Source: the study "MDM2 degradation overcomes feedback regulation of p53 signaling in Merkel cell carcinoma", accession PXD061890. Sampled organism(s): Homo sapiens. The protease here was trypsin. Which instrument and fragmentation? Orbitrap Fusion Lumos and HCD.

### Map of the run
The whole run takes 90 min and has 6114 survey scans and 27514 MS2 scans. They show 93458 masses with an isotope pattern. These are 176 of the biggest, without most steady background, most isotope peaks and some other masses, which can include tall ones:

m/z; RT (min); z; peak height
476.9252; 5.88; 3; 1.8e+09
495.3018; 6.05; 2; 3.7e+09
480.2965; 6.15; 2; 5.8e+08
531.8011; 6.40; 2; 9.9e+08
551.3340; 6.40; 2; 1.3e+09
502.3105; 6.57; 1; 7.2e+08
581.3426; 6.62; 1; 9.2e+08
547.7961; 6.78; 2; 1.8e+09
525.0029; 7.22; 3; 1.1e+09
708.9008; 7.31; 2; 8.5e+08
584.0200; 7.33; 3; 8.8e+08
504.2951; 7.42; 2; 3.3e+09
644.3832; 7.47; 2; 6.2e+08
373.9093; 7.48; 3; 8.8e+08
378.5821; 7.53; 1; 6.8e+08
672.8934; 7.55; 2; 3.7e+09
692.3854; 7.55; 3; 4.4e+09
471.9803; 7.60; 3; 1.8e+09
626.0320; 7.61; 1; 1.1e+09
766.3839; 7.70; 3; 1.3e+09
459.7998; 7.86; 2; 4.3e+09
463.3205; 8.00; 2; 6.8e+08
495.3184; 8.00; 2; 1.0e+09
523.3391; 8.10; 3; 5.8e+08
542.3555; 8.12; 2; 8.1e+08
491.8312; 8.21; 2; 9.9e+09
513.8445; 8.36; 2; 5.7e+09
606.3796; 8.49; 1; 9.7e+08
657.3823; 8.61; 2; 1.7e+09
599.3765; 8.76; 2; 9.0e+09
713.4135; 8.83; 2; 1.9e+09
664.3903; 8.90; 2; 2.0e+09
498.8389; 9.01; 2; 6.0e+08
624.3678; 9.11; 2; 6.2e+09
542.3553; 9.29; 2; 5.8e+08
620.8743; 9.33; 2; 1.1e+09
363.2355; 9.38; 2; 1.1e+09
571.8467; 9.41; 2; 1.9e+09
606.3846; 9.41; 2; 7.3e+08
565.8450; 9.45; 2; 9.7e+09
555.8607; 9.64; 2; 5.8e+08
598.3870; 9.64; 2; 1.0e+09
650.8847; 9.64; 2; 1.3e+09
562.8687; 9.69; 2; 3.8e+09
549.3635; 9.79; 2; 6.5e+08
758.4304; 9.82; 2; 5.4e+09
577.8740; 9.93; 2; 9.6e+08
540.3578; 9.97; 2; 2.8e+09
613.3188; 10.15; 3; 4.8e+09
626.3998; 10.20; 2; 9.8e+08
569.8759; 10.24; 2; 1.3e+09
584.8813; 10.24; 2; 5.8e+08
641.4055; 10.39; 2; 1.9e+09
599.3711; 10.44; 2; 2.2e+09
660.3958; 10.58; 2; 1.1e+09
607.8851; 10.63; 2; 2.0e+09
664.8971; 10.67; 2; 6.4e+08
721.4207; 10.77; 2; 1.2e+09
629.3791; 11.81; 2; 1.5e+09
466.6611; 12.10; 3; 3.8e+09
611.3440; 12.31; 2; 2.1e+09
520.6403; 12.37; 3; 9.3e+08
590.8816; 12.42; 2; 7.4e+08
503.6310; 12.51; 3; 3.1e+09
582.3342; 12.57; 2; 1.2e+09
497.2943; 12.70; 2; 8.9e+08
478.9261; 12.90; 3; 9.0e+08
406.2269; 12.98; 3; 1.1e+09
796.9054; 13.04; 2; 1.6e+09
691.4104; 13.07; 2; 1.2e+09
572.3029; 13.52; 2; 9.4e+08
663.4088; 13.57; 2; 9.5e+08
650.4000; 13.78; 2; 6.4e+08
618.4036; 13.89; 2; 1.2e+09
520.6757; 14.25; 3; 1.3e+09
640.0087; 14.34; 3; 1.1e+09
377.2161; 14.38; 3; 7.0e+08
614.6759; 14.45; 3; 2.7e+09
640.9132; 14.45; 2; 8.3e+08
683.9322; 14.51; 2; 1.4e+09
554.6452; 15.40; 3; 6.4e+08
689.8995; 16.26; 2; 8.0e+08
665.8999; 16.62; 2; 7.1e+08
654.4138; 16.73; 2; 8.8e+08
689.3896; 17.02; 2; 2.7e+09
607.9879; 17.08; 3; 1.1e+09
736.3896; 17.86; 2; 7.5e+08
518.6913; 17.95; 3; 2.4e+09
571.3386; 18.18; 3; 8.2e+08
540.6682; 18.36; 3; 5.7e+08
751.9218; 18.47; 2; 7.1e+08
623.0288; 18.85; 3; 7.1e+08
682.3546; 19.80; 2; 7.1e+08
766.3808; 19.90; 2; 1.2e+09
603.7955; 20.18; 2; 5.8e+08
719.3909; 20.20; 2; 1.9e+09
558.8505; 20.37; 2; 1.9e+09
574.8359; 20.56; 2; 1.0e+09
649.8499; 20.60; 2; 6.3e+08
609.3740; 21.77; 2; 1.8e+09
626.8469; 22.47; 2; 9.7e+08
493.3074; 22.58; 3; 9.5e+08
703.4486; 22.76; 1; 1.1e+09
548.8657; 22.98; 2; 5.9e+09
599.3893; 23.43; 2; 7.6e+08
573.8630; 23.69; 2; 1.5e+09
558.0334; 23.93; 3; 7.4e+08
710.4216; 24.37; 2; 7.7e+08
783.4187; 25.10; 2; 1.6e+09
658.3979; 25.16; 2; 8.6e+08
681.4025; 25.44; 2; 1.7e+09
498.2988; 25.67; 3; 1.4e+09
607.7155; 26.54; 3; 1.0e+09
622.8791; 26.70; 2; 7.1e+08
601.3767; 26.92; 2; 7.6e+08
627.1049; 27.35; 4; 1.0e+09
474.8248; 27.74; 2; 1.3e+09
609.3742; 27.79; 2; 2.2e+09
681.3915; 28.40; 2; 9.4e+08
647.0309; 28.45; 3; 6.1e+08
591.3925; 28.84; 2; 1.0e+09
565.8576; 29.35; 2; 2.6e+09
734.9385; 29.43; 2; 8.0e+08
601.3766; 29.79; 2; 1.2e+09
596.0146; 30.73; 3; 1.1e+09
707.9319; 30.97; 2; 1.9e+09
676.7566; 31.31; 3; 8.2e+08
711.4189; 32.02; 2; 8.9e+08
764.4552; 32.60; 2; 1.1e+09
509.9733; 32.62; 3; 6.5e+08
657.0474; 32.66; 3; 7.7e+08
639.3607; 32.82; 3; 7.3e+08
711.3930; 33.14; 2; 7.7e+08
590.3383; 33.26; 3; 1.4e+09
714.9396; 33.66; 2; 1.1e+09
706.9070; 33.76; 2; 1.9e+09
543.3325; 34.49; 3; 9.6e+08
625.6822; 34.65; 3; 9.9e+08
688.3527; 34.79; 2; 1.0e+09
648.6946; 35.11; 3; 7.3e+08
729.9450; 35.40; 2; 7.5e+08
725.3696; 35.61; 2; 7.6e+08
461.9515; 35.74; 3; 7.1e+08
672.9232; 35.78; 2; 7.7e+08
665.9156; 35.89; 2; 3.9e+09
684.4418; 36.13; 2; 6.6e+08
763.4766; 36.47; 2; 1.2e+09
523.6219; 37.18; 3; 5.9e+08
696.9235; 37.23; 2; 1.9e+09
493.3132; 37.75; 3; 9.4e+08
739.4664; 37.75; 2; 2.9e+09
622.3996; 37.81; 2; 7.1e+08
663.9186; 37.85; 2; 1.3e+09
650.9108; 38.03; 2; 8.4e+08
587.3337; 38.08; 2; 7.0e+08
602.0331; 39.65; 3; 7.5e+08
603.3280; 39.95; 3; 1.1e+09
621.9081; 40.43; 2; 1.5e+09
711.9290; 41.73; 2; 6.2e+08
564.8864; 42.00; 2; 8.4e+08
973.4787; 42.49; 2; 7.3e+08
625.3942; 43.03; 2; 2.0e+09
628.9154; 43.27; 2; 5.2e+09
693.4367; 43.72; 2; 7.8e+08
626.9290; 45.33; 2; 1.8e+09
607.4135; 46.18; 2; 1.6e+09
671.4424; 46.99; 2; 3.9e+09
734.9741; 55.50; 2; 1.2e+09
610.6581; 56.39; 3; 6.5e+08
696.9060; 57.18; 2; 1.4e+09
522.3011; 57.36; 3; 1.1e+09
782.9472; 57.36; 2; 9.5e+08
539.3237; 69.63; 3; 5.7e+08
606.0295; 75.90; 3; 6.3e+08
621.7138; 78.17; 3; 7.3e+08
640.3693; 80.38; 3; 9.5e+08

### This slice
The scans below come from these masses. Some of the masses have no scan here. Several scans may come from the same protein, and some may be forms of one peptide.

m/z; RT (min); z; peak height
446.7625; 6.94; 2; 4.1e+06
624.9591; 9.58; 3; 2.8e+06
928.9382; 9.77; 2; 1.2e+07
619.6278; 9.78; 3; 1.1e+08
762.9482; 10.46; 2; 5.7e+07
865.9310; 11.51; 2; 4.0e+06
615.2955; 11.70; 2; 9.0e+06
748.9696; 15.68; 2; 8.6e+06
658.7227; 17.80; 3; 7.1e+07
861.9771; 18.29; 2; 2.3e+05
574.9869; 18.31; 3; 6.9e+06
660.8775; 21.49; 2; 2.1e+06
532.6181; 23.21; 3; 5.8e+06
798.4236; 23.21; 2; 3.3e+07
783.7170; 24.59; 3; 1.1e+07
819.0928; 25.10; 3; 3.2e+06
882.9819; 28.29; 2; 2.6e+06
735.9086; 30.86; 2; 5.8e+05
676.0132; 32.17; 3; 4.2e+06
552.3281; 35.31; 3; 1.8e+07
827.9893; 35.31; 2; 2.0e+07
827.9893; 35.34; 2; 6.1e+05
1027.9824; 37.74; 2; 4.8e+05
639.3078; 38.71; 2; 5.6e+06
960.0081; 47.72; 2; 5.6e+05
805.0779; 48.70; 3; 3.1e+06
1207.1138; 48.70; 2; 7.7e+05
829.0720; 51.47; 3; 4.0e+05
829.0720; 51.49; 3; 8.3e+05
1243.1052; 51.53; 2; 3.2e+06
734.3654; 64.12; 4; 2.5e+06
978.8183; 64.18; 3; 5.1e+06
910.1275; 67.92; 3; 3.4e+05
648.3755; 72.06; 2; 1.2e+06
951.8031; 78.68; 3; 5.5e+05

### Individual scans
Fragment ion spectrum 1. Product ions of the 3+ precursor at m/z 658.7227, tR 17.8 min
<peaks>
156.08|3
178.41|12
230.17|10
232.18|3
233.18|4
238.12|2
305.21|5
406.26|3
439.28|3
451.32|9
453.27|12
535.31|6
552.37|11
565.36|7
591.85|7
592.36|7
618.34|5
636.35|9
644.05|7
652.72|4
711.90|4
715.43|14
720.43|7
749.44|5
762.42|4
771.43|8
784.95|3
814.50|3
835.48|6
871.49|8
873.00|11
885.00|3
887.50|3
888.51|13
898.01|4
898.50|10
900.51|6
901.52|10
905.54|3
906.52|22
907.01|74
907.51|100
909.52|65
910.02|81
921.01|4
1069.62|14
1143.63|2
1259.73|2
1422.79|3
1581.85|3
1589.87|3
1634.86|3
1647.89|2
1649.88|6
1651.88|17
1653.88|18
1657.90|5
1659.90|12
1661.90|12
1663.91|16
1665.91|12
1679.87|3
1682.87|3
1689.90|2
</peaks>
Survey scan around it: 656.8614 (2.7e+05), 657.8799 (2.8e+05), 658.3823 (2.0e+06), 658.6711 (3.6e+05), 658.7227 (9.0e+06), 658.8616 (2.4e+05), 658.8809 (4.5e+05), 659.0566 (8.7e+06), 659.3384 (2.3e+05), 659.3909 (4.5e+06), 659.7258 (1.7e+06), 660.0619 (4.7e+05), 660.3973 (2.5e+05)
Peak annotations:
y7: 1069.62
y3: 715.43
b5-NH3: 888.51
b5 2+: 453.27
y2: 552.37
y1: 451.32
b3: 636.35
y10 2+: 720.43
b2: 535.31
b3-H2O: 618.34
b4: 749.44
whole tag: 305.21
prec-H2O 3+: 652.72
b11 2+: 762.42
b10 2+: 711.90
y4: 814.50
b1: 406.26
b10: 1422.79
b5: 905.54
y11 2+: 784.95
b9: 1259.73
b8-NH3: 1143.63
Candidate: (+304.21)-TETIRPASVYTK(+304.21)
ID confidence: almost certain
Protein: Carnitine O-palmitoyltransferase 2, mitochondrial (CPT2, P23786)

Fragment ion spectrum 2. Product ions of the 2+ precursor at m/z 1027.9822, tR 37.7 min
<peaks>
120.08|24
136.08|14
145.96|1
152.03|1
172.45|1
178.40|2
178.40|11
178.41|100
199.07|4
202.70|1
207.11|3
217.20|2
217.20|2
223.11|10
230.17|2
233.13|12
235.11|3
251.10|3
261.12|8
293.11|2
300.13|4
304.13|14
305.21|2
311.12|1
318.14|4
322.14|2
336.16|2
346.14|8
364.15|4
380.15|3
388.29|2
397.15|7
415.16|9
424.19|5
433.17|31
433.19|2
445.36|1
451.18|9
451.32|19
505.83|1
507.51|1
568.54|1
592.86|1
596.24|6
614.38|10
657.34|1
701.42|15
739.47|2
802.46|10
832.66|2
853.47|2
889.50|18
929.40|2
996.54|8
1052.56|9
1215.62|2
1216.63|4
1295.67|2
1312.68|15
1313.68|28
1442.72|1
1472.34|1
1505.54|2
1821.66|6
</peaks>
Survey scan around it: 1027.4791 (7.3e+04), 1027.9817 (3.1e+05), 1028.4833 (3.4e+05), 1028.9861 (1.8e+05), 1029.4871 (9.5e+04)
Peak annotations:
b4-H2O: 433.17
immonium F: 120.08
y1: 451.32
y5: 889.50
y8: 1312.68
y3: 701.42
immonium Y: 136.08
SFS-H2O internal: 304.13
PY-CO internal: 233.13
y4: 802.46
y2: 614.38
SY-CO internal: 223.11
y6: 1052.56
b4: 451.18
b3-H2O: 346.14
PY internal: 261.12
b5-H2O: 596.24
PYY internal: 424.19
b3: 364.15
b2-H2O: 199.07
SY internal: 251.10
SF-CO internal: 207.11
SYE internal: 380.15
SF internal: 235.11
YE internal: 293.11
SFS internal: 322.14
a3: 336.16
y7: 1215.62
whole tag: 305.21
Candidate: (+42.01)-SSFSYEPYYSTSYK(+304.21)
ID confidence: almost certain
Protein: Neurofilament light polypeptide (NEFL, P07196)

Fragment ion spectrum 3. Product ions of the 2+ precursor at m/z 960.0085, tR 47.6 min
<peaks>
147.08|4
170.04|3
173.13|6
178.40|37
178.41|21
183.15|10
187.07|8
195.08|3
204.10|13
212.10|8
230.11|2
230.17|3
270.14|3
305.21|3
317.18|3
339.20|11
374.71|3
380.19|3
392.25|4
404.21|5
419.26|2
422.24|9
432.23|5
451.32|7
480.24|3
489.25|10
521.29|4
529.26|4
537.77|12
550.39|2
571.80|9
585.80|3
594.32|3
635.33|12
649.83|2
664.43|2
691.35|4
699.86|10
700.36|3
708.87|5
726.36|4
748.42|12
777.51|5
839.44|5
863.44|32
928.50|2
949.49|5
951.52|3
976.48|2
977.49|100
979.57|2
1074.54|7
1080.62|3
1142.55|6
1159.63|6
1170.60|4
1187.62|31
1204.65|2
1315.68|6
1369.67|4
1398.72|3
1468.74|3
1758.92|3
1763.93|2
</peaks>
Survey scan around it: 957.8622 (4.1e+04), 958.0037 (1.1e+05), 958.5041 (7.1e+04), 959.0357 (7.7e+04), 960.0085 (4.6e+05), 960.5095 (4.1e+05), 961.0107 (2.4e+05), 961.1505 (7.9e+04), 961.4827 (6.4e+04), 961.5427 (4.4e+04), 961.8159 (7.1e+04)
Peak annotations:
b6: 977.49
b5: 863.44
b8: 1187.62
y2: 204.10
b4: 748.42
b3: 635.33
PIQ internal: 339.20
y2-NH3: 187.07
NP internal: 212.10
b7: 1074.54
b9: 1315.68
a8: 1159.63
a6: 949.49
y4: 404.21
y1: 147.08
b8-NH3: 1170.60
b2: 521.29
b1: 392.25
y13: 1398.72
y3: 317.18
whole tag: 305.21
QT internal: 230.11
Candidate: (+304.21)-SENLDNPIQTVSLGQ
ID confidence: almost certain
Protein: BOS complex subunit NOMO2 (NOMO2, Q5JPE7) (or a close relative)

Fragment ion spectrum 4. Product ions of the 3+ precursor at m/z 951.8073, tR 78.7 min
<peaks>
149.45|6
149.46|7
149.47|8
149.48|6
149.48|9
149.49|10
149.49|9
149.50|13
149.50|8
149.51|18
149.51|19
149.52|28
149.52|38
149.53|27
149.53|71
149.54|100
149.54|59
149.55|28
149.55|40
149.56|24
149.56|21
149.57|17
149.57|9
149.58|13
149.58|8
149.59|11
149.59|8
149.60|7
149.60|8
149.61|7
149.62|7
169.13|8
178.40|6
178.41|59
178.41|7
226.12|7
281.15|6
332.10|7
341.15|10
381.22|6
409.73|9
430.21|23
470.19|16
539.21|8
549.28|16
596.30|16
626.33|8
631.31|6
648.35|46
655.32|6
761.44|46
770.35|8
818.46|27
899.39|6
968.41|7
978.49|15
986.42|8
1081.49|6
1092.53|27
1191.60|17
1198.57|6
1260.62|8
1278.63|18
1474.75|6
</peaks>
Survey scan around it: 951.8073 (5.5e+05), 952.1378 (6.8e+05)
Peak annotations:
b4: 761.44
b3: 648.35
b5: 818.46
b7: 1092.53
VLGC(+57.02) internal: 430.21
b9: 1278.63
b8: 1191.60
b2: 549.28
PQDE internal: 470.19
b6: 978.49
PQD internal: 341.15
b9-H2O: 1260.62
PVPGFQ internal: 626.33
GC(+57.02)N internal: 332.10
y2: 281.15
PGFQPQ internal: 655.32
b11: 1474.75
Candidate: (+304.21)-EDVLGC(+57.02)NVSPVPGFQPQDESLVY
ID confidence: highly likely
Protein: BOS complex subunit NOMO2 (NOMO2, Q5JPE7) (or a close relative)

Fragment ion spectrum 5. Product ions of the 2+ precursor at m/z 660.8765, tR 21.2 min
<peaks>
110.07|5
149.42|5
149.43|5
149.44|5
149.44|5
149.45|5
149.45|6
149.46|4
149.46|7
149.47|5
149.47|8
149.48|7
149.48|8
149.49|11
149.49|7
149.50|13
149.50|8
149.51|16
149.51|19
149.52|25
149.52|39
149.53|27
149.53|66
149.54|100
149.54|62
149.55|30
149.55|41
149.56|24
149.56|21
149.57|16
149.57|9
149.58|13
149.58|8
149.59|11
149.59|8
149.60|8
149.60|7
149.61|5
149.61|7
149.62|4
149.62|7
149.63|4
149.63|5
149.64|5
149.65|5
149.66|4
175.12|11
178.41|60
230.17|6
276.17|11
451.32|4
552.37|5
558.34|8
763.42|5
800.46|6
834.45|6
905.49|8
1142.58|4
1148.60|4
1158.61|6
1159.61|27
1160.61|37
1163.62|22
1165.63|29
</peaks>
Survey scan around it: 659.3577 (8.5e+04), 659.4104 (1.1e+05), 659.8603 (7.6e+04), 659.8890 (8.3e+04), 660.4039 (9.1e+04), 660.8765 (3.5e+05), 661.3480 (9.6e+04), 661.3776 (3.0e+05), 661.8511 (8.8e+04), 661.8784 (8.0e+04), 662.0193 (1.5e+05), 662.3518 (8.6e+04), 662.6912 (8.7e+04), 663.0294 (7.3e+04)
Peak annotations:
y1: 175.12
y5: 558.34
b6: 905.49
y7: 800.46
b5: 834.45
b4: 763.42
Candidate: (+304.21)-SELEAALQR
ID confidence: more likely than not
Protein: Keratin, type II cytoskeletal 8 (KRT8, P05787) (or a close relative), if the peptide is right

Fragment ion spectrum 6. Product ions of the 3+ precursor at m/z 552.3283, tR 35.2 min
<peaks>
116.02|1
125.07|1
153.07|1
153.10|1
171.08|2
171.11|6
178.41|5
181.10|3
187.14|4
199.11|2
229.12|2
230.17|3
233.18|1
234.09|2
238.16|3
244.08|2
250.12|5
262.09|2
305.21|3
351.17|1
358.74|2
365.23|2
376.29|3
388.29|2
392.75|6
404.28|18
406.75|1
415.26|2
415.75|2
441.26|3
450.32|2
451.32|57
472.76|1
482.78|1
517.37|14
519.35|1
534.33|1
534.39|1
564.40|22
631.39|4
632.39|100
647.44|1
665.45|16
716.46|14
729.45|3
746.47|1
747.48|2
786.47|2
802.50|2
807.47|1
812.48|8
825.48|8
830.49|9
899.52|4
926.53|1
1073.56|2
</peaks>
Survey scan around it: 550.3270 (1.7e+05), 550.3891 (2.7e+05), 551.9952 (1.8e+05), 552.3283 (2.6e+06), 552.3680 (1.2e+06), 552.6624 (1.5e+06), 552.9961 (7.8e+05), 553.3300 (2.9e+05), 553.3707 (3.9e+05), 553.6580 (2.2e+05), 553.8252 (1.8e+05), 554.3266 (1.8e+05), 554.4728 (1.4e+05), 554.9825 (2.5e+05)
Peak annotations:
b3: 632.39
y1: 451.32
y2: 564.40
b1: 404.28
y3: 665.45
b2: 517.37
b5: 830.49
b5-H2O: 812.48
y4: 825.48
PT-CO internal: 171.11
whole tag: 305.21
a1: 376.29
PT-H2O internal: 181.10
b4: 729.45
b7-H2O: 1073.56
TC(+57.02)-CO internal: 234.09
PT internal: 199.11
LD internal: 229.12
TC(+57.02)-H2O internal: 244.08
a5: 802.50
TC(+57.02) internal: 262.09
y3-H2O: 647.44
y5: 926.53
y4-H2O: 807.47
Candidate: (+304.21)-VLDPTC(+57.02)TIK(+304.21)
ID confidence: almost certain
Protein: U3 small nucleolar RNA-associated protein 15 homolog (UTP15, Q8TED0)

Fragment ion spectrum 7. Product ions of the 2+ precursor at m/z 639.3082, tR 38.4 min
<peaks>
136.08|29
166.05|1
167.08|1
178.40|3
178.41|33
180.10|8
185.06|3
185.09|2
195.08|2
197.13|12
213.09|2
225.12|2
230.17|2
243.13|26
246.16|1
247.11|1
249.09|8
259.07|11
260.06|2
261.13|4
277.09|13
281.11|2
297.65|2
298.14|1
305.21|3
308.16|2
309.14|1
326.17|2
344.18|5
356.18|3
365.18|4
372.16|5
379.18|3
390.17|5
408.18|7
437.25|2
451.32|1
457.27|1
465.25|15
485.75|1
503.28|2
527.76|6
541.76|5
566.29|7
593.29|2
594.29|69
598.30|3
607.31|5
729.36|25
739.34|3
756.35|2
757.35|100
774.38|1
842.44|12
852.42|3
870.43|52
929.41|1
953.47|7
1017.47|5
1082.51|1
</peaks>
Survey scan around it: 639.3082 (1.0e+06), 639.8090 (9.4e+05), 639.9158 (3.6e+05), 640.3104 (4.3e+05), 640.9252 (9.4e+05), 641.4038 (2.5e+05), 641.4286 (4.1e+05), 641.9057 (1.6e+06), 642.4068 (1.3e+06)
Peak annotations:
b3: 757.35
b2: 594.29
b4: 870.43
immonium Y: 136.08
y2-H2O: 243.13
a3: 729.36
b1: 465.25
M(+15.99)E internal: 277.09
a4: 842.44
M(+15.99)E-H2O internal: 259.07
M(+15.99)E-CO internal: 249.09
b5-CH4SO: 953.47
y3: 408.18
a2: 566.29
y3-H2O: 390.17
y3-CH4SO: 344.18
b5: 1017.47
prec-CH4SO 2+: 607.31
LM(+15.99) internal: 261.13
b4-H2O: 852.42
whole tag: 305.21
b3-H2O: 739.34
a1: 437.25
y4-CH4SO: 457.27
b6-CH4SO: 1082.51
Candidate: (+304.21)-C(+57.02)EYLM(+15.99)EL
ID confidence: almost certain
Protein: Glucosidase 2 subunit beta (PRKCSH, P14314)

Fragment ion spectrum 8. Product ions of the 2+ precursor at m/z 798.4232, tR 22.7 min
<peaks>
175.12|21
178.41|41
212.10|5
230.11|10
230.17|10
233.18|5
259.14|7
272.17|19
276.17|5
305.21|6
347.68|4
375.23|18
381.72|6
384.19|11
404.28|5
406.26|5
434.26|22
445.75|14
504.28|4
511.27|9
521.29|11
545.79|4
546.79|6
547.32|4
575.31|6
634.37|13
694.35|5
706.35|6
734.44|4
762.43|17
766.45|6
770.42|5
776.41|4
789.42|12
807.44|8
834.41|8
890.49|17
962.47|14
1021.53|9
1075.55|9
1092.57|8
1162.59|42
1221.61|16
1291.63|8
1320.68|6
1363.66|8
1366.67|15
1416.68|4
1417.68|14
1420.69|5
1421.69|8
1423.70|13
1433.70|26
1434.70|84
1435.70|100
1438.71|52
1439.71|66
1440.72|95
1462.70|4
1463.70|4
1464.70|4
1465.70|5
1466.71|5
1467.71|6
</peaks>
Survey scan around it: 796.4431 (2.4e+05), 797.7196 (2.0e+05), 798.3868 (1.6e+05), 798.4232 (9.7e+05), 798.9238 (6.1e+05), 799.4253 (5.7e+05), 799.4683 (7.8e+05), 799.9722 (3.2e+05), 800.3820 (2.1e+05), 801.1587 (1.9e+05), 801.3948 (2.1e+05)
Peak annotations:
y10: 1162.59
b1: 434.26
y1: 175.12
y3: 375.23
b5: 890.49
b4: 762.43
b8: 1221.61
y8: 962.47
b3: 634.37
prec-H2O 2+: 789.42
b2: 521.29
b6: 1021.53
y9: 1075.55
b7: 1092.57
y7: 834.41
y2-NH3: 259.14
y6: 706.35
y5: 575.31
b9: 1320.68
whole tag: 305.21
y2: 276.17
a1: 406.26
y4: 504.28
a4: 734.44
Candidate: (+304.21)-ESLQQMAEVTR
ID confidence: almost certain
Protein: Glucosidase 2 subunit beta (PRKCSH, P14314)

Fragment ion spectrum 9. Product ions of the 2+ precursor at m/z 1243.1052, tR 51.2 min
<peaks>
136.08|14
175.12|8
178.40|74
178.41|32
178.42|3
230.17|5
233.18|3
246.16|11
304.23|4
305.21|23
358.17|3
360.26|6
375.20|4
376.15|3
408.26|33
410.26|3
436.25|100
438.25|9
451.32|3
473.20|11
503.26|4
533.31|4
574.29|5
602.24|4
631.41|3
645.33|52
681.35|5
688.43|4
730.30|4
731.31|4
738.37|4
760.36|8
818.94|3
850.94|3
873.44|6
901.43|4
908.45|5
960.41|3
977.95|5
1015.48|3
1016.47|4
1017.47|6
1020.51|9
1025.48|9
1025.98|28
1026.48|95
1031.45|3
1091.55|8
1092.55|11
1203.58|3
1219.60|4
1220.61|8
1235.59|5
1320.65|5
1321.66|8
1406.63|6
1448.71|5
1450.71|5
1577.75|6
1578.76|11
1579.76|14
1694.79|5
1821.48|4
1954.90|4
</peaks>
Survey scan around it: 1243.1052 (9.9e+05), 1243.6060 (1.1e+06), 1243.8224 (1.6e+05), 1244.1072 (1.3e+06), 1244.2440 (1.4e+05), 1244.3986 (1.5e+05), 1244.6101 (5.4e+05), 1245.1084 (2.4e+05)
Peak annotations:
b1: 436.25
y6: 645.33
a1: 408.26
whole tag: 305.21
immonium Y: 136.08
PPYD internal: 473.20
y2: 246.16
y10 iso1: 1092.55
y18 2+: 1025.48
y9: 1020.51
y10: 1091.55
y1: 175.12
y7: 760.36
y12 iso1: 1321.66
y8: 873.44
y14: 1577.75
y12: 1320.65
b5: 908.45
y5: 574.29
y13: 1448.71
b2: 533.31
y11: 1219.60
y18-H2O 2+: 1016.47
PPYDE internal: 602.24
y4: 503.26
y3: 375.20
PPYDEQ internal: 730.30
PYD internal: 376.15
y3-NH3: 358.17
Candidate: (+304.21)-MPPYDEQTQAFIDAAQEAR
ID confidence: almost certain
Protein: Glucosidase 2 subunit beta (PRKCSH, P14314)

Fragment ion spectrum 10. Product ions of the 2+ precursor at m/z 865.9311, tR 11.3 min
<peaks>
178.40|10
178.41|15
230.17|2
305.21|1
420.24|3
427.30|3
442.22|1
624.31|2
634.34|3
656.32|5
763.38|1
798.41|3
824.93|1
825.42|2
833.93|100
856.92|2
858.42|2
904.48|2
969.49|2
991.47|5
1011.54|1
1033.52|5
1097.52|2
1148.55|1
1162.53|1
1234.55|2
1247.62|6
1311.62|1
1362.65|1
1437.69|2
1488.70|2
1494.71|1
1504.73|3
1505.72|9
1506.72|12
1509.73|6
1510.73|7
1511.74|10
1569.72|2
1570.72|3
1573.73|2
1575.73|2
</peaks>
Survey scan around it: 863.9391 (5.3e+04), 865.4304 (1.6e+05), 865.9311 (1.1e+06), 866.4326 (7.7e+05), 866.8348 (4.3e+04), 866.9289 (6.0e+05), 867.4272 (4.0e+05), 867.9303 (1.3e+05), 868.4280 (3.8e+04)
Peak annotations: no assignments
Candidate: unassigned

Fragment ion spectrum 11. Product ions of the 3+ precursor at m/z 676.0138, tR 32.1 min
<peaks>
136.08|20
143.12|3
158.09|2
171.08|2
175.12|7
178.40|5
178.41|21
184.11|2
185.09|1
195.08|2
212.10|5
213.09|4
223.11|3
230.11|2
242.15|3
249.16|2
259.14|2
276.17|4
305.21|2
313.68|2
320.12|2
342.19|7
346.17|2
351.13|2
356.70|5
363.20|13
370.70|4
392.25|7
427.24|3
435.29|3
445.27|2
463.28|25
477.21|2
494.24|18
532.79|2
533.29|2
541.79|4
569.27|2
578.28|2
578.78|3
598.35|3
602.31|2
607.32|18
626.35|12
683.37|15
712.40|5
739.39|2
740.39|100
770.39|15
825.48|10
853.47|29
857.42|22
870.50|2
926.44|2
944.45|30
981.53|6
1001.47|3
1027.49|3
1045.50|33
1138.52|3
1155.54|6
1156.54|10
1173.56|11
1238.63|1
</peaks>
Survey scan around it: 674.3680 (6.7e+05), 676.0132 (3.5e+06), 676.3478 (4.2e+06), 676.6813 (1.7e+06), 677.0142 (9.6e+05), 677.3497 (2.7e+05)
Peak annotations:
b5: 740.39
y9: 1045.50
y8: 944.45
b6: 853.47
b2: 463.28
y7: 857.42
immonium Y: 136.08
y4: 494.24
y5: 607.32
b4: 683.37
y6: 770.39
y3: 363.20
b3: 626.35
y10: 1173.56
a6: 825.48
y10-NH3: 1156.54
y1: 175.12
b1: 392.25
b7: 981.53
y10-H2O: 1155.54
QT-H2O internal: 212.10
a5: 712.40
y2: 276.17
a3: 598.35
LQ internal: 242.15
a2: 435.29
y9-H2O: 1027.49
y10-H2O 2+ iso1: 578.78
y4-NH3: 477.21
y3-NH3: 346.17
y10-H2O 2+: 578.28
y8-H2O: 926.44
b2-H2O: 445.27
y2-NH3: 259.14
QT internal: 230.11
y1-NH3: 158.09
whole tag: 305.21
b10-H2O: 1238.63
Candidate: (+304.21)-SAYGGLQTSSYLMSTR
ID confidence: almost certain
Protein: Neurofilament light polypeptide (NEFL, P07196)

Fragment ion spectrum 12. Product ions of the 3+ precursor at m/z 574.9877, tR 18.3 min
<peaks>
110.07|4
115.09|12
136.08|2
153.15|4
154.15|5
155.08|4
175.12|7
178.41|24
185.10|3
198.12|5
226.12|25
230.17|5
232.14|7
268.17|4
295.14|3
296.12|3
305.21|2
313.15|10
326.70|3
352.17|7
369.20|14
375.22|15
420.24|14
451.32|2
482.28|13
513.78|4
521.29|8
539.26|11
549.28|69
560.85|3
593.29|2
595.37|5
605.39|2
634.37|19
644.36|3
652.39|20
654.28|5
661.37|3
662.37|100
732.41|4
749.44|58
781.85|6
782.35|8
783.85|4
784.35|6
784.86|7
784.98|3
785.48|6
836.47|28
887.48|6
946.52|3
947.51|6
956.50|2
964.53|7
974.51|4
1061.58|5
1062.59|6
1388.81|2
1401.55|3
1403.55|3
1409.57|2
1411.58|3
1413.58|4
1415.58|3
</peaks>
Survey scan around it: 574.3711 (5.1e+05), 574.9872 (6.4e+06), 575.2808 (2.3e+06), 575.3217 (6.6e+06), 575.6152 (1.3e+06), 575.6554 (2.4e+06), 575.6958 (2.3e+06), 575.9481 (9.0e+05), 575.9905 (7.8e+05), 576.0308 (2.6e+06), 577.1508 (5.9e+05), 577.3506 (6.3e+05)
Peak annotations:
b3: 662.37
b2: 549.28
y7: 749.44
y8: 836.47
PQ internal: 226.12
y6: 652.39
a3: 634.37
y7 2+: 375.22
y3: 369.20
b1: 420.24
y4: 482.28
PQS internal: 313.15
a2: 521.29
y2: 232.14
y9: 964.53
y1: 175.12
y3-NH3: 352.17
y9-NH3: 947.51
b5: 887.48
y10 iso1: 1062.59
PQ-CO internal: 198.12
y10: 1061.58
y5: 595.37
PGL internal: 268.17
immonium H: 110.07
b6: 974.51
PG internal: 155.08
y7-NH3: 732.41
PQS-H2O internal: 295.14
y9-H2O: 946.52
b3-H2O: 644.36
y3 2+: 185.10
y6 2+: 326.70
b6-H2O: 956.50
whole tag: 305.21
Candidate: (+304.21)-DELPQSPGLIHGR
ID confidence: almost certain
Protein: Synaptotagmin-like protein 2 (SYTL2, Q9HCH5)

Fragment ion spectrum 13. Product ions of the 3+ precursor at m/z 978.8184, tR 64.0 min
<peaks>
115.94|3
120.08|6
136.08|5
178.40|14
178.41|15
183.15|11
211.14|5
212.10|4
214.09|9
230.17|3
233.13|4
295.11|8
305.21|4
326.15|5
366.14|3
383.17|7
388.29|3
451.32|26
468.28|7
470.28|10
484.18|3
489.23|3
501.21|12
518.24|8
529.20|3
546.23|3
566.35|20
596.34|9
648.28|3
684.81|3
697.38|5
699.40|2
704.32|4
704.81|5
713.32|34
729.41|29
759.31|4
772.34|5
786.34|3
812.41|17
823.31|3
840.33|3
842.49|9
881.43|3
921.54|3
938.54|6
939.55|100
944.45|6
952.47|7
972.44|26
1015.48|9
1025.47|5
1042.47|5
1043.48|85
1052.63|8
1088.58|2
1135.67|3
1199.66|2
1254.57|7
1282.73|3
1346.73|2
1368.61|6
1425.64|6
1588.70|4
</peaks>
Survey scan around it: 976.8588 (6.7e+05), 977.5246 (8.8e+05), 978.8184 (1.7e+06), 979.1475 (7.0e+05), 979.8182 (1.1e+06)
Peak annotations:
y5: 939.55
b6: 1043.48
y3: 729.41
b5: 972.44
y1: 451.32
y2: 566.35
b4: 812.41
IP-CO internal: 183.15
y5 2+: 470.28
a6: 1015.48
b2: 596.34
y4: 842.49
FM(+15.99) internal: 295.11
y6: 1052.63
PNNG internal: 383.17
b1: 468.28
b8: 1254.57
b9: 1368.61
a5: 944.45
immonium F: 120.08
b10: 1425.64
b6-H2O: 1025.47
immonium Y: 136.08
b3: 697.38
PNN internal: 326.15
IP internal: 211.14
b11: 1588.70
PN internal: 212.10
whole tag: 305.21
y5-H2O: 921.54
y7-CH4SO: 1135.67
PNNGY internal: 546.23
PLYD internal: 489.23
y8-CH4SO: 1282.73
y7: 1199.66
y8: 1346.73
Candidate: (+304.21)-YQTDC(+57.02)APNNGYFM(+15.99)IPLYDK(+304.21)
ID confidence: almost certain
Protein: BOS complex subunit NOMO2 (NOMO2, Q5JPE7) (or a close relative)

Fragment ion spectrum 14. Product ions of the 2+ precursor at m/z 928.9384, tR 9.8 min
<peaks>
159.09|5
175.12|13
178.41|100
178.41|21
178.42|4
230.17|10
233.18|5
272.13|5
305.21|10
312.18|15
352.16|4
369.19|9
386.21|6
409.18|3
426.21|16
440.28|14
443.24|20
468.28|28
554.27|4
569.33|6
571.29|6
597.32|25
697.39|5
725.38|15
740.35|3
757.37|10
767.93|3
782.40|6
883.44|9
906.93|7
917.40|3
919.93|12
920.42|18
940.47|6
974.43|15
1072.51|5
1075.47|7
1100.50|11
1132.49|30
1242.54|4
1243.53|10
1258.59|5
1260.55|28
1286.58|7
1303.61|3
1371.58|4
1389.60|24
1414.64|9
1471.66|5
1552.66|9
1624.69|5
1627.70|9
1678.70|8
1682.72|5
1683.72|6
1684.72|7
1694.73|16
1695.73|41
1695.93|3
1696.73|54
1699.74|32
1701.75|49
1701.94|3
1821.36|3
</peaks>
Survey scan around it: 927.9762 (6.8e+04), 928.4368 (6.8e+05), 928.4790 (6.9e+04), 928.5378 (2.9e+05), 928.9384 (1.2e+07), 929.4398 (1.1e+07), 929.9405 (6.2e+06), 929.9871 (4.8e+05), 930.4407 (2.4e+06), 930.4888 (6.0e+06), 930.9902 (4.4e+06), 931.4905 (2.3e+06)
Peak annotations:
y10: 1132.49
y11: 1260.55
b1: 468.28
b2: 597.32
y12: 1389.60
y4: 443.24
prec-NH3 2+: 920.42
y4-NH3: 426.21
b3: 725.38
y8: 974.43
a1: 440.28
y1: 175.12
prec-H2O 2+: 919.93
b7: 1100.50
y6: 757.37
y11-NH3: 1243.53
whole tag: 305.21
b5: 883.44
y3-NH3: 369.19
b9: 1414.64
y9: 1075.47
b8: 1286.58
y3: 386.21
b4: 782.40
y5: 571.29
a2: 569.33
b6: 940.47
y2-NH3: 272.13
a8: 1258.59
b10: 1471.66
immonium W: 159.09
a3: 697.39
a7: 1072.51
y12-H2O: 1371.58
y11-H2O: 1242.54
y5-NH3: 554.27
y7: 917.40
y6-NH3: 740.35
Candidate: (+304.21)-YEQGTGC(+57.02)WQGPNR
ID confidence: almost certain
Protein: Glucosidase 2 subunit beta (PRKCSH, P14314)

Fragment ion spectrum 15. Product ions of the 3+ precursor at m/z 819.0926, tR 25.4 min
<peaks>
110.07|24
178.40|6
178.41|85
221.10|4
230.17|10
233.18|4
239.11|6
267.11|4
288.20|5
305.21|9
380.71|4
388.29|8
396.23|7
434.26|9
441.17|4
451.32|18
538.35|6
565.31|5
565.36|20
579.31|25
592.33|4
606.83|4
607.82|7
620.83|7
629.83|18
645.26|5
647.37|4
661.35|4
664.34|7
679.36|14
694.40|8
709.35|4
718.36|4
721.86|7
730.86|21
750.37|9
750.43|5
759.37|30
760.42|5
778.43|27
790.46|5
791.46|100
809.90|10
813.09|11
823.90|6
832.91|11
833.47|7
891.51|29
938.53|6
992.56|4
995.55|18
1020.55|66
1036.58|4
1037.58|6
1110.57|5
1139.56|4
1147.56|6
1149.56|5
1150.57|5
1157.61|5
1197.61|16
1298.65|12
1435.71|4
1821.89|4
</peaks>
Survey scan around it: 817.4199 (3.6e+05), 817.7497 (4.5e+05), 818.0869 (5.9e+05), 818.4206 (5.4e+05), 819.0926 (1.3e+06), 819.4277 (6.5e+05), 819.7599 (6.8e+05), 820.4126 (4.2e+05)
Peak annotations:
y4: 791.46
b7: 1020.55
b12 2+: 759.37
b6: 891.51
b5: 778.43
b8 2+: 579.31
immonium H: 110.07
b11 2+: 730.86
y2: 565.36
y1: 451.32
y6: 995.55
b9 2+: 629.83
y8: 1197.61
b4: 679.36
y9: 1298.65
b13 2+: 832.91
prec-H2O 3+: 813.09
b12-H2O 2+: 750.37
whole tag: 305.21
b1: 434.26
y3: 694.40
b11-H2O 2+: 721.86
b10-H2O 2+: 664.34
y4 2+: 396.23
b9-H2O 2+: 620.83
b13-H2O 2+: 823.90
HT internal: 239.11
y5: 938.53
a5: 750.43
y7: 1110.57
b5-H2O: 760.42
b8: 1157.61
y10-H2O 2+: 709.35
EH internal: 267.11
b4-H2O: 661.35
y10: 1435.71
y10 2+: 718.36
a7: 992.56
b3: 592.33
HTSD internal: 441.17
HT-H2O internal: 221.10
Candidate: (+304.21)-EGTSVLEHTSDGFPENK(+304.21)
ID confidence: almost certain
Protein: U3 small nucleolar RNA-associated protein 15 homolog (UTP15, Q8TED0)

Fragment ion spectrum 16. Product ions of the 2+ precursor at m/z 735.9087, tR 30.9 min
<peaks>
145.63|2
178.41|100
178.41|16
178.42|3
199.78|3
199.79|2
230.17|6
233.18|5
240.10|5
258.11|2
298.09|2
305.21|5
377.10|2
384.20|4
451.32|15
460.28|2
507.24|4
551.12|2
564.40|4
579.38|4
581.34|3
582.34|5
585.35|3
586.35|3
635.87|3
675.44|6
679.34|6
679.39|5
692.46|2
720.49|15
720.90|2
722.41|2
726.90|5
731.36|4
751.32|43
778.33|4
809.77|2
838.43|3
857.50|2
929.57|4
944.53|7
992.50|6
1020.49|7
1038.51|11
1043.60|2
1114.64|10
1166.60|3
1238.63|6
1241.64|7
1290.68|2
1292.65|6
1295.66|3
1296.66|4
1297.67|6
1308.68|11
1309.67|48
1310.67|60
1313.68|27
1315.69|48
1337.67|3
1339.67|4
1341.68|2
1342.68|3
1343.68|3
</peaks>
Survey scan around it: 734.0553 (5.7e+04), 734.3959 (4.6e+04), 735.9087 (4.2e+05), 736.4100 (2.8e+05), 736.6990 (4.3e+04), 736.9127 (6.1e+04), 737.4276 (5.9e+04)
Peak annotations: no assignments
Candidate: unknown

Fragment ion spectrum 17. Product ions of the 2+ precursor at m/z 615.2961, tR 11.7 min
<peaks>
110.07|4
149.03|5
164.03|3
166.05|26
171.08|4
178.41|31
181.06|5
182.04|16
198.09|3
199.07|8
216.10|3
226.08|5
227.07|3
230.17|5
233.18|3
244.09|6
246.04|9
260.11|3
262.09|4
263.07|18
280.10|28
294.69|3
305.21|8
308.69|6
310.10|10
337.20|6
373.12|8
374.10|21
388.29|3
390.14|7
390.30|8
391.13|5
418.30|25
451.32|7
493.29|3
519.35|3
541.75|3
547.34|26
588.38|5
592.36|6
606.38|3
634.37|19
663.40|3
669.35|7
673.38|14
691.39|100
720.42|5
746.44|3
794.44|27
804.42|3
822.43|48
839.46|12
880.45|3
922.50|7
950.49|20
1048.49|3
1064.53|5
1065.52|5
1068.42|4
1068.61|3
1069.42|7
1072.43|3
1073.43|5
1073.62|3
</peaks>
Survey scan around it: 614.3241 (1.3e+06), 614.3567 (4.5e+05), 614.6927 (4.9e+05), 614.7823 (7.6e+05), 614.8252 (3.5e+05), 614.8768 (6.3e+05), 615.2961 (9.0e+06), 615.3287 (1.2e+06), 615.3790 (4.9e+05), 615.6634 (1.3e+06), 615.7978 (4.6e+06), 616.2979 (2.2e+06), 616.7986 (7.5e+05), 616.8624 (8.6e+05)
Peak annotations:
b4: 691.39
b5: 822.43
y2: 280.10
a5: 794.44
b2: 547.34
y1: 166.05
b1: 418.30
b6: 950.49
b3: 634.37
y2-NH3: 263.07
b4-H2O: 673.38
whole tag: 305.21
a1: 390.30
a6: 922.50
y3-H2O: 390.14
y3-NH3: 391.13
b7: 1064.53
y2-H2O: 262.09
b5-H2O: 804.42
a2: 519.35
a4: 663.40
a3: 606.38
y2-CH4SO: 216.10
MQ internal: 260.11
Candidate: (+304.21)-LESGMQNM(+15.99)
ID confidence: almost certain
Protein: Keratin, type II cytoskeletal 8 (KRT8, P05787) (or a close relative)

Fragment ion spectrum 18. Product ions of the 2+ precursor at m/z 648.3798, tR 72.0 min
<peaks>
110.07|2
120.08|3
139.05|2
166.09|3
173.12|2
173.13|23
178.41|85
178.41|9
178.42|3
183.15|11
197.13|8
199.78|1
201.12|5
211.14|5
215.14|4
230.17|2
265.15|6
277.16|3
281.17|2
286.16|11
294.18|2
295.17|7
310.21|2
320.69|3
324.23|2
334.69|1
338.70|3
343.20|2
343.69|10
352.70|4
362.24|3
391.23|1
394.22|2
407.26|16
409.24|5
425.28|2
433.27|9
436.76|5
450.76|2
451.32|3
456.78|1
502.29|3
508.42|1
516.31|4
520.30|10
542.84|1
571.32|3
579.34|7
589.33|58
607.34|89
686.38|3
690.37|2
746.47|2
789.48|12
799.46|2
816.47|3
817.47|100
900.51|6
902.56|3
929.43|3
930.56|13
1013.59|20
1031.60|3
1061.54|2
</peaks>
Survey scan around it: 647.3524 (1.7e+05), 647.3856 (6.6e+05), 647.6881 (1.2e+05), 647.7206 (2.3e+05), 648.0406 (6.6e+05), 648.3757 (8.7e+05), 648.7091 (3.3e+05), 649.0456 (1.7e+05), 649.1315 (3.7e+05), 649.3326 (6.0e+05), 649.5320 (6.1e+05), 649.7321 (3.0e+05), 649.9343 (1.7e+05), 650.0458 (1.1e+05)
Peak annotations:
b6: 817.47
b4: 607.34
b4-H2O: 589.33
TV-CO internal: 173.13
b8-H2O: 1013.59
b7: 930.56
a6: 789.48
PL-CO internal: 183.15
b3: 520.30
b2: 433.27
IT-H2O internal: 197.13
a4: 579.34
y2: 265.15
PL internal: 211.14
TV internal: 201.12
IT internal: 215.14
immonium F: 120.08
b3-H2O: 502.29
y1: 166.09
b5-H2O: 686.38
b8: 1031.60
b1: 362.24
a7: 902.56
PLI internal: 324.23
PLIT internal: 425.28
b6-H2O: 799.46
Candidate: (+304.21)-GASSPLITVF
ID confidence: almost certain
Protein: BOS complex subunit NOMO2 (NOMO2, Q5JPE7) (or a close relative)

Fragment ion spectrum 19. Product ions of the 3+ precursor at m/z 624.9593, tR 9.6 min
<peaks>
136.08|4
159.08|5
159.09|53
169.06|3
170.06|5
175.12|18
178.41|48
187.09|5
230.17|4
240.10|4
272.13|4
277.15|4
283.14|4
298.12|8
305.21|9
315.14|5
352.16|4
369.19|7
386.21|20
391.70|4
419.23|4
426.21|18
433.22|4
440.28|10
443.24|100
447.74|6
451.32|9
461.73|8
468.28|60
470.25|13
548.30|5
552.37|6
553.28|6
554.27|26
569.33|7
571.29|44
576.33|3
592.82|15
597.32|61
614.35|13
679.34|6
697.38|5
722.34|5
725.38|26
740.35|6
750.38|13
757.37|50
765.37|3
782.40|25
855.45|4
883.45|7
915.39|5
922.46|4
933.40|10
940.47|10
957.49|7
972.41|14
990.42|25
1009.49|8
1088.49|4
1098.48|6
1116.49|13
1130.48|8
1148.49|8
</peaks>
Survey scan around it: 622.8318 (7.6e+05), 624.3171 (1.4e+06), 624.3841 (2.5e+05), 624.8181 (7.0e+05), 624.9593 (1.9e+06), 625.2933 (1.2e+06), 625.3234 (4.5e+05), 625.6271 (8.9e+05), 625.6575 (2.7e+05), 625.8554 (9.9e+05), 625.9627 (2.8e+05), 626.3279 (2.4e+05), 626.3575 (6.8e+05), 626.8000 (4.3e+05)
Relative to scan 14, this peptide measures about 15.99 Da heavier. Shared peaks include scan 14's b3, b4, b5, b6, y1, y3, y4 and y5. Moved by the same mass: scan 14's y7 to 933.40, y8 to 990.42, y10 to 1148.49.
Peak annotations:
y4: 443.24
b2: 597.32
b1: 468.28
immonium W: 159.09
y5: 571.29
b3: 725.38
y5-NH3: 554.27
b4: 782.40
y8: 990.42
y3: 386.21
y1: 175.12
y4-NH3: 426.21
y7: 933.40
a1: 440.28
b6: 940.47
whole tag: 305.21
y10-H2O: 1130.48
y10: 1148.49
y3-NH3: 369.19
a2: 569.33
b5: 883.45
a3: 697.38
GT internal: 159.08
y2-NH3: 272.13
b6-H2O: 922.46
immonium Y: 136.08
QGP internal: 283.14
a5: 855.45
b4-NH3: 765.37
Candidate: (+304.21)-YEQGTGC(+57.02)W(+15.99)QGPNR
ID confidence: about even
Protein: Glucosidase 2 subunit beta (PRKCSH, P14314), if the peptide is right

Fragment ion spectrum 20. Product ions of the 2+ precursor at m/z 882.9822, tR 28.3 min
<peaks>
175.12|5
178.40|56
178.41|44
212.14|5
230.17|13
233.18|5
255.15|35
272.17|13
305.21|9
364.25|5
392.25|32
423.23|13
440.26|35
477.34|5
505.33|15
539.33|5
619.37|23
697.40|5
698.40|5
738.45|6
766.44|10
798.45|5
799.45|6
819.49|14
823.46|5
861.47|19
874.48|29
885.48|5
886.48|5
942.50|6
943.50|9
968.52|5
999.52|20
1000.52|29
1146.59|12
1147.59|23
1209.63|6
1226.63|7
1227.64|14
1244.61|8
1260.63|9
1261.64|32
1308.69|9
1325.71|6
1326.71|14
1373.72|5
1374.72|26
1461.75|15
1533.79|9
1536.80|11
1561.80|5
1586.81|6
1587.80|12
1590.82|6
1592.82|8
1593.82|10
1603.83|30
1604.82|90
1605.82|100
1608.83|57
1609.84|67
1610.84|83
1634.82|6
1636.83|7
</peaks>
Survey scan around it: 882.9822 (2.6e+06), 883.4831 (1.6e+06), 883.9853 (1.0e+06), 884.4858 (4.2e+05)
Peak annotations:
y2-NH3: 255.15
y4: 440.26
b1: 392.25
b3: 619.37
y11: 999.52
b2: 505.33
y4-NH3: 423.23
y2: 272.17
y12: 1146.59
b4: 766.44
y13: 1260.63
whole tag: 305.21
b10: 1226.63
b11: 1325.71
y10: 942.50
a4: 738.45
a2: 477.34
y5: 539.33
y8: 798.45
b5: 823.46
y1: 175.12
a1: 364.25
y7: 697.40
y14: 1373.72
y9 iso1: 886.48
y9: 885.48
Candidate: (+304.21)-SLNFGGSTGTVPAPR
ID confidence: almost certain
Protein: S phase cyclin A-associated protein in the endoplasmic reticulum (SCAPER, Q9BY12)

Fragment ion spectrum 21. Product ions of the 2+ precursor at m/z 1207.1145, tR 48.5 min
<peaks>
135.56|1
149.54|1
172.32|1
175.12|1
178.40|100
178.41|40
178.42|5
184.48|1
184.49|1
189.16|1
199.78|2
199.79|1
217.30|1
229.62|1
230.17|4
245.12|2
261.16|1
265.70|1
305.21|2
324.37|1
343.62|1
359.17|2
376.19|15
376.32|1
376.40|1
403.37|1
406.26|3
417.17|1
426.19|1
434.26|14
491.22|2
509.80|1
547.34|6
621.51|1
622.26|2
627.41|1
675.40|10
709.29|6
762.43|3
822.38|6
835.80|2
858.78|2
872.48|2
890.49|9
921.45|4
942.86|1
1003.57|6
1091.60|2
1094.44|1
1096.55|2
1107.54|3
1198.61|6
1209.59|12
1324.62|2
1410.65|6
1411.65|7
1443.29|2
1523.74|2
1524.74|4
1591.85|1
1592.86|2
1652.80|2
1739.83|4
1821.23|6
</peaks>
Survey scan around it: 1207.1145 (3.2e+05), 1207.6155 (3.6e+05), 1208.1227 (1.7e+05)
Peak annotations:
y3: 376.19
b1: 434.26
b3: 675.40
b5: 890.49
y13 iso1: 1411.65
b2: 547.34
y6: 709.29
prec-NH3 2+: 1198.61
y7: 822.38
y13: 1410.65
b6: 1003.57
y8: 921.45
a1: 406.26
b4: 762.43
y10: 1107.54
b5-H2O: 872.48
y5: 622.26
y3-NH3: 359.17
b12 iso1: 1592.86
y14: 1523.74
y4: 491.22
whole tag: 305.21
y2-NH3: 245.12
y1: 175.12
b12: 1591.85
Candidate: (+304.21)-ELQSQISDTSVVLSMDNSR
ID confidence: almost certain
Protein: Keratin, type II cytoskeletal 8 (KRT8, P05787) (or a close relative)

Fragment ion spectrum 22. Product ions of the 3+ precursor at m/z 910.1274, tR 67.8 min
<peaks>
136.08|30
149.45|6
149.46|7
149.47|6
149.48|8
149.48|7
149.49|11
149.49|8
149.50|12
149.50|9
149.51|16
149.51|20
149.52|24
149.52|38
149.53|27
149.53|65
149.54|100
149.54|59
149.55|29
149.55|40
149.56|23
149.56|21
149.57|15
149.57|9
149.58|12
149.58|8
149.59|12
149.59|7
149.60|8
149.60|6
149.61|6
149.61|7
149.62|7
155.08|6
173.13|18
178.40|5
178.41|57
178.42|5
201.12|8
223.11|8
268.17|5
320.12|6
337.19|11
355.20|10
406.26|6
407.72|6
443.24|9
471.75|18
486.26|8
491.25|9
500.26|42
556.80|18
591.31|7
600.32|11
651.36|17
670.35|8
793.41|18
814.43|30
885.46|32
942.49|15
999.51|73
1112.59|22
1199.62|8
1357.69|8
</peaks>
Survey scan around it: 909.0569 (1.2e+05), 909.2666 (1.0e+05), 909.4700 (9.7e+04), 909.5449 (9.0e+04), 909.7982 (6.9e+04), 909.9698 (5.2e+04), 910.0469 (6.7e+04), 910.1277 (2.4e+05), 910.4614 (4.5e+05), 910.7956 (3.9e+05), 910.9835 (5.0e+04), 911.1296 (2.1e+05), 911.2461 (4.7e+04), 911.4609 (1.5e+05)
Peak annotations:
b8: 999.51
b6: 885.46
b5: 814.43
immonium Y: 136.08
b9: 1112.59
y8: 793.41
b4: 651.36
b7: 942.49
SPGL internal: 355.20
b10: 1199.62
b12: 1357.69
b1: 406.26
PGL internal: 268.17
Candidate: (+304.21)-TTSGYAGGLSSAYGGLTSPGLSYSLG
ID confidence: highly likely
Protein: Keratin, type II cytoskeletal 8 (KRT8, P05787) (or a close relative)

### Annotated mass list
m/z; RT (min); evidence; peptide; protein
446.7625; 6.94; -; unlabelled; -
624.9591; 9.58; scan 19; (+304.21)-YEQGTGC(+57.02)W(+15.99)QGPNR (uncertain); PRKCSH, if the peptide is right
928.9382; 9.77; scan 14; (+304.21)-YEQGTGC(+57.02)WQGPNR; PRKCSH
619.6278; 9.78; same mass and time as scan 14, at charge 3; (+304.21)-YEQGTGC(+57.02)WQGPNR; PRKCSH
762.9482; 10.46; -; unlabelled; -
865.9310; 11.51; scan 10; unlabelled; -
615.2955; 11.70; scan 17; (+304.21)-LESGMQNM(+15.99); KRT8 (or a close relative)
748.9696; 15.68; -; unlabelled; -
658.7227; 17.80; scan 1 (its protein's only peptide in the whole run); (+304.21)-TETIRPASVYTK(+304.21); CPT2 (rests on one peptide)
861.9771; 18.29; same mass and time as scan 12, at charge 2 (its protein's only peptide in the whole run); (+304.21)-DELPQSPGLIHGR; SYTL2 (rests on one peptide)
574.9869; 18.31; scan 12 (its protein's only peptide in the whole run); (+304.21)-DELPQSPGLIHGR; SYTL2 (rests on one peptide)
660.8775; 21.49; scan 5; (+304.21)-SELEAALQR (uncertain); KRT8 (or a close relative), if the peptide is right
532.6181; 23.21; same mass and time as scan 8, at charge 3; (+304.21)-ESLQQMAEVTR; PRKCSH
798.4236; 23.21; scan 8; (+304.21)-ESLQQMAEVTR; PRKCSH
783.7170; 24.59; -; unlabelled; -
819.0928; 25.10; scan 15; (+304.21)-EGTSVLEHTSDGFPENK(+304.21); UTP15
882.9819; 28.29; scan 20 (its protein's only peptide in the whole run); (+304.21)-SLNFGGSTGTVPAPR; SCAPER (rests on one peptide)
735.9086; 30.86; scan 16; unlabelled; -
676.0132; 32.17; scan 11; (+304.21)-SAYGGLQTSSYLMSTR; NEFL
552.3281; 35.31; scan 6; (+304.21)-VLDPTC(+57.02)TIK(+304.21); UTP15
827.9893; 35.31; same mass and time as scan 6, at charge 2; (+304.21)-VLDPTC(+57.02)TIK(+304.21); UTP15
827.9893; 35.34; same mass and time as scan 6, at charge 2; (+304.21)-VLDPTC(+57.02)TIK(+304.21); UTP15
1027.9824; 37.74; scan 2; (+42.01)-SSFSYEPYYSTSYK(+304.21); NEFL
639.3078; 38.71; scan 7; (+304.21)-C(+57.02)EYLM(+15.99)EL; PRKCSH
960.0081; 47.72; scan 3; (+304.21)-SENLDNPIQTVSLGQ; NOMO2 (or a close relative)
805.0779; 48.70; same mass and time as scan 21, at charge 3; (+304.21)-ELQSQISDTSVVLSMDNSR; KRT8 (or a close relative)
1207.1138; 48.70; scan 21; (+304.21)-ELQSQISDTSVVLSMDNSR; KRT8 (or a close relative)
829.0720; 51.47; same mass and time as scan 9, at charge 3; (+304.21)-MPPYDEQTQAFIDAAQEAR; PRKCSH
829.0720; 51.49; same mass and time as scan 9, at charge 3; (+304.21)-MPPYDEQTQAFIDAAQEAR; PRKCSH
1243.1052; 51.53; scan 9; (+304.21)-MPPYDEQTQAFIDAAQEAR; PRKCSH
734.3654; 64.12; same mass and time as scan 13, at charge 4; (+304.21)-YQTDC(+57.02)APNNGYFM(+15.99)IPLYDK(+304.21); NOMO2 (or a close relative)
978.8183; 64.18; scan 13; (+304.21)-YQTDC(+57.02)APNNGYFM(+15.99)IPLYDK(+304.21); NOMO2 (or a close relative)
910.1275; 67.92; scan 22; (+304.21)-TTSGYAGGLSSAYGGLTSPGLSYSLG; KRT8 (or a close relative)
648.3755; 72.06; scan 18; (+304.21)-GASSPLITVF; NOMO2 (or a close relative)
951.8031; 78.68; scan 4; (+304.21)-EDVLGC(+57.02)NVSPVPGFQPQDESLVY; NOMO2 (or a close relative)

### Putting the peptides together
- Scans 2 and 11: 2 peptides of Neurofilament light polypeptide (NEFL, P07196). These scans cover residues 2-15 and 422-437 of its 543 residues.
- Scans 3, 4, 13 and 18: 4 peptides of BOS complex subunit NOMO2 (NOMO2, Q5JPE7). These scans cover residues 67-85, 245-267, 822-831 and 1080-1094 of its 1267 residues. Each could also come from a close relative.
- Scans 6 and 15: 2 peptides of U3 small nucleolar RNA-associated protein 15 homolog (UTP15, Q8TED0). These scans cover residues 380-388 and 498-514 of its 518 residues.
- Scans 7, 8, 9 and 14: 4 peptides of Glucosidase 2 subunit beta (PRKCSH, P14314). These scans cover residues 125-135, 356-374, 465-477 and 500-506 of its 528 residues. Scan 19 may belong here too.
- Scans 17, 21 and 22: 3 peptides of Keratin, type II cytoskeletal 8 (KRT8, P05787). These scans cover residues 234-252, 402-409 and 415-440 of its 483 residues. 1 of the peptides could also come from a close relative. Scan 5 may belong here too.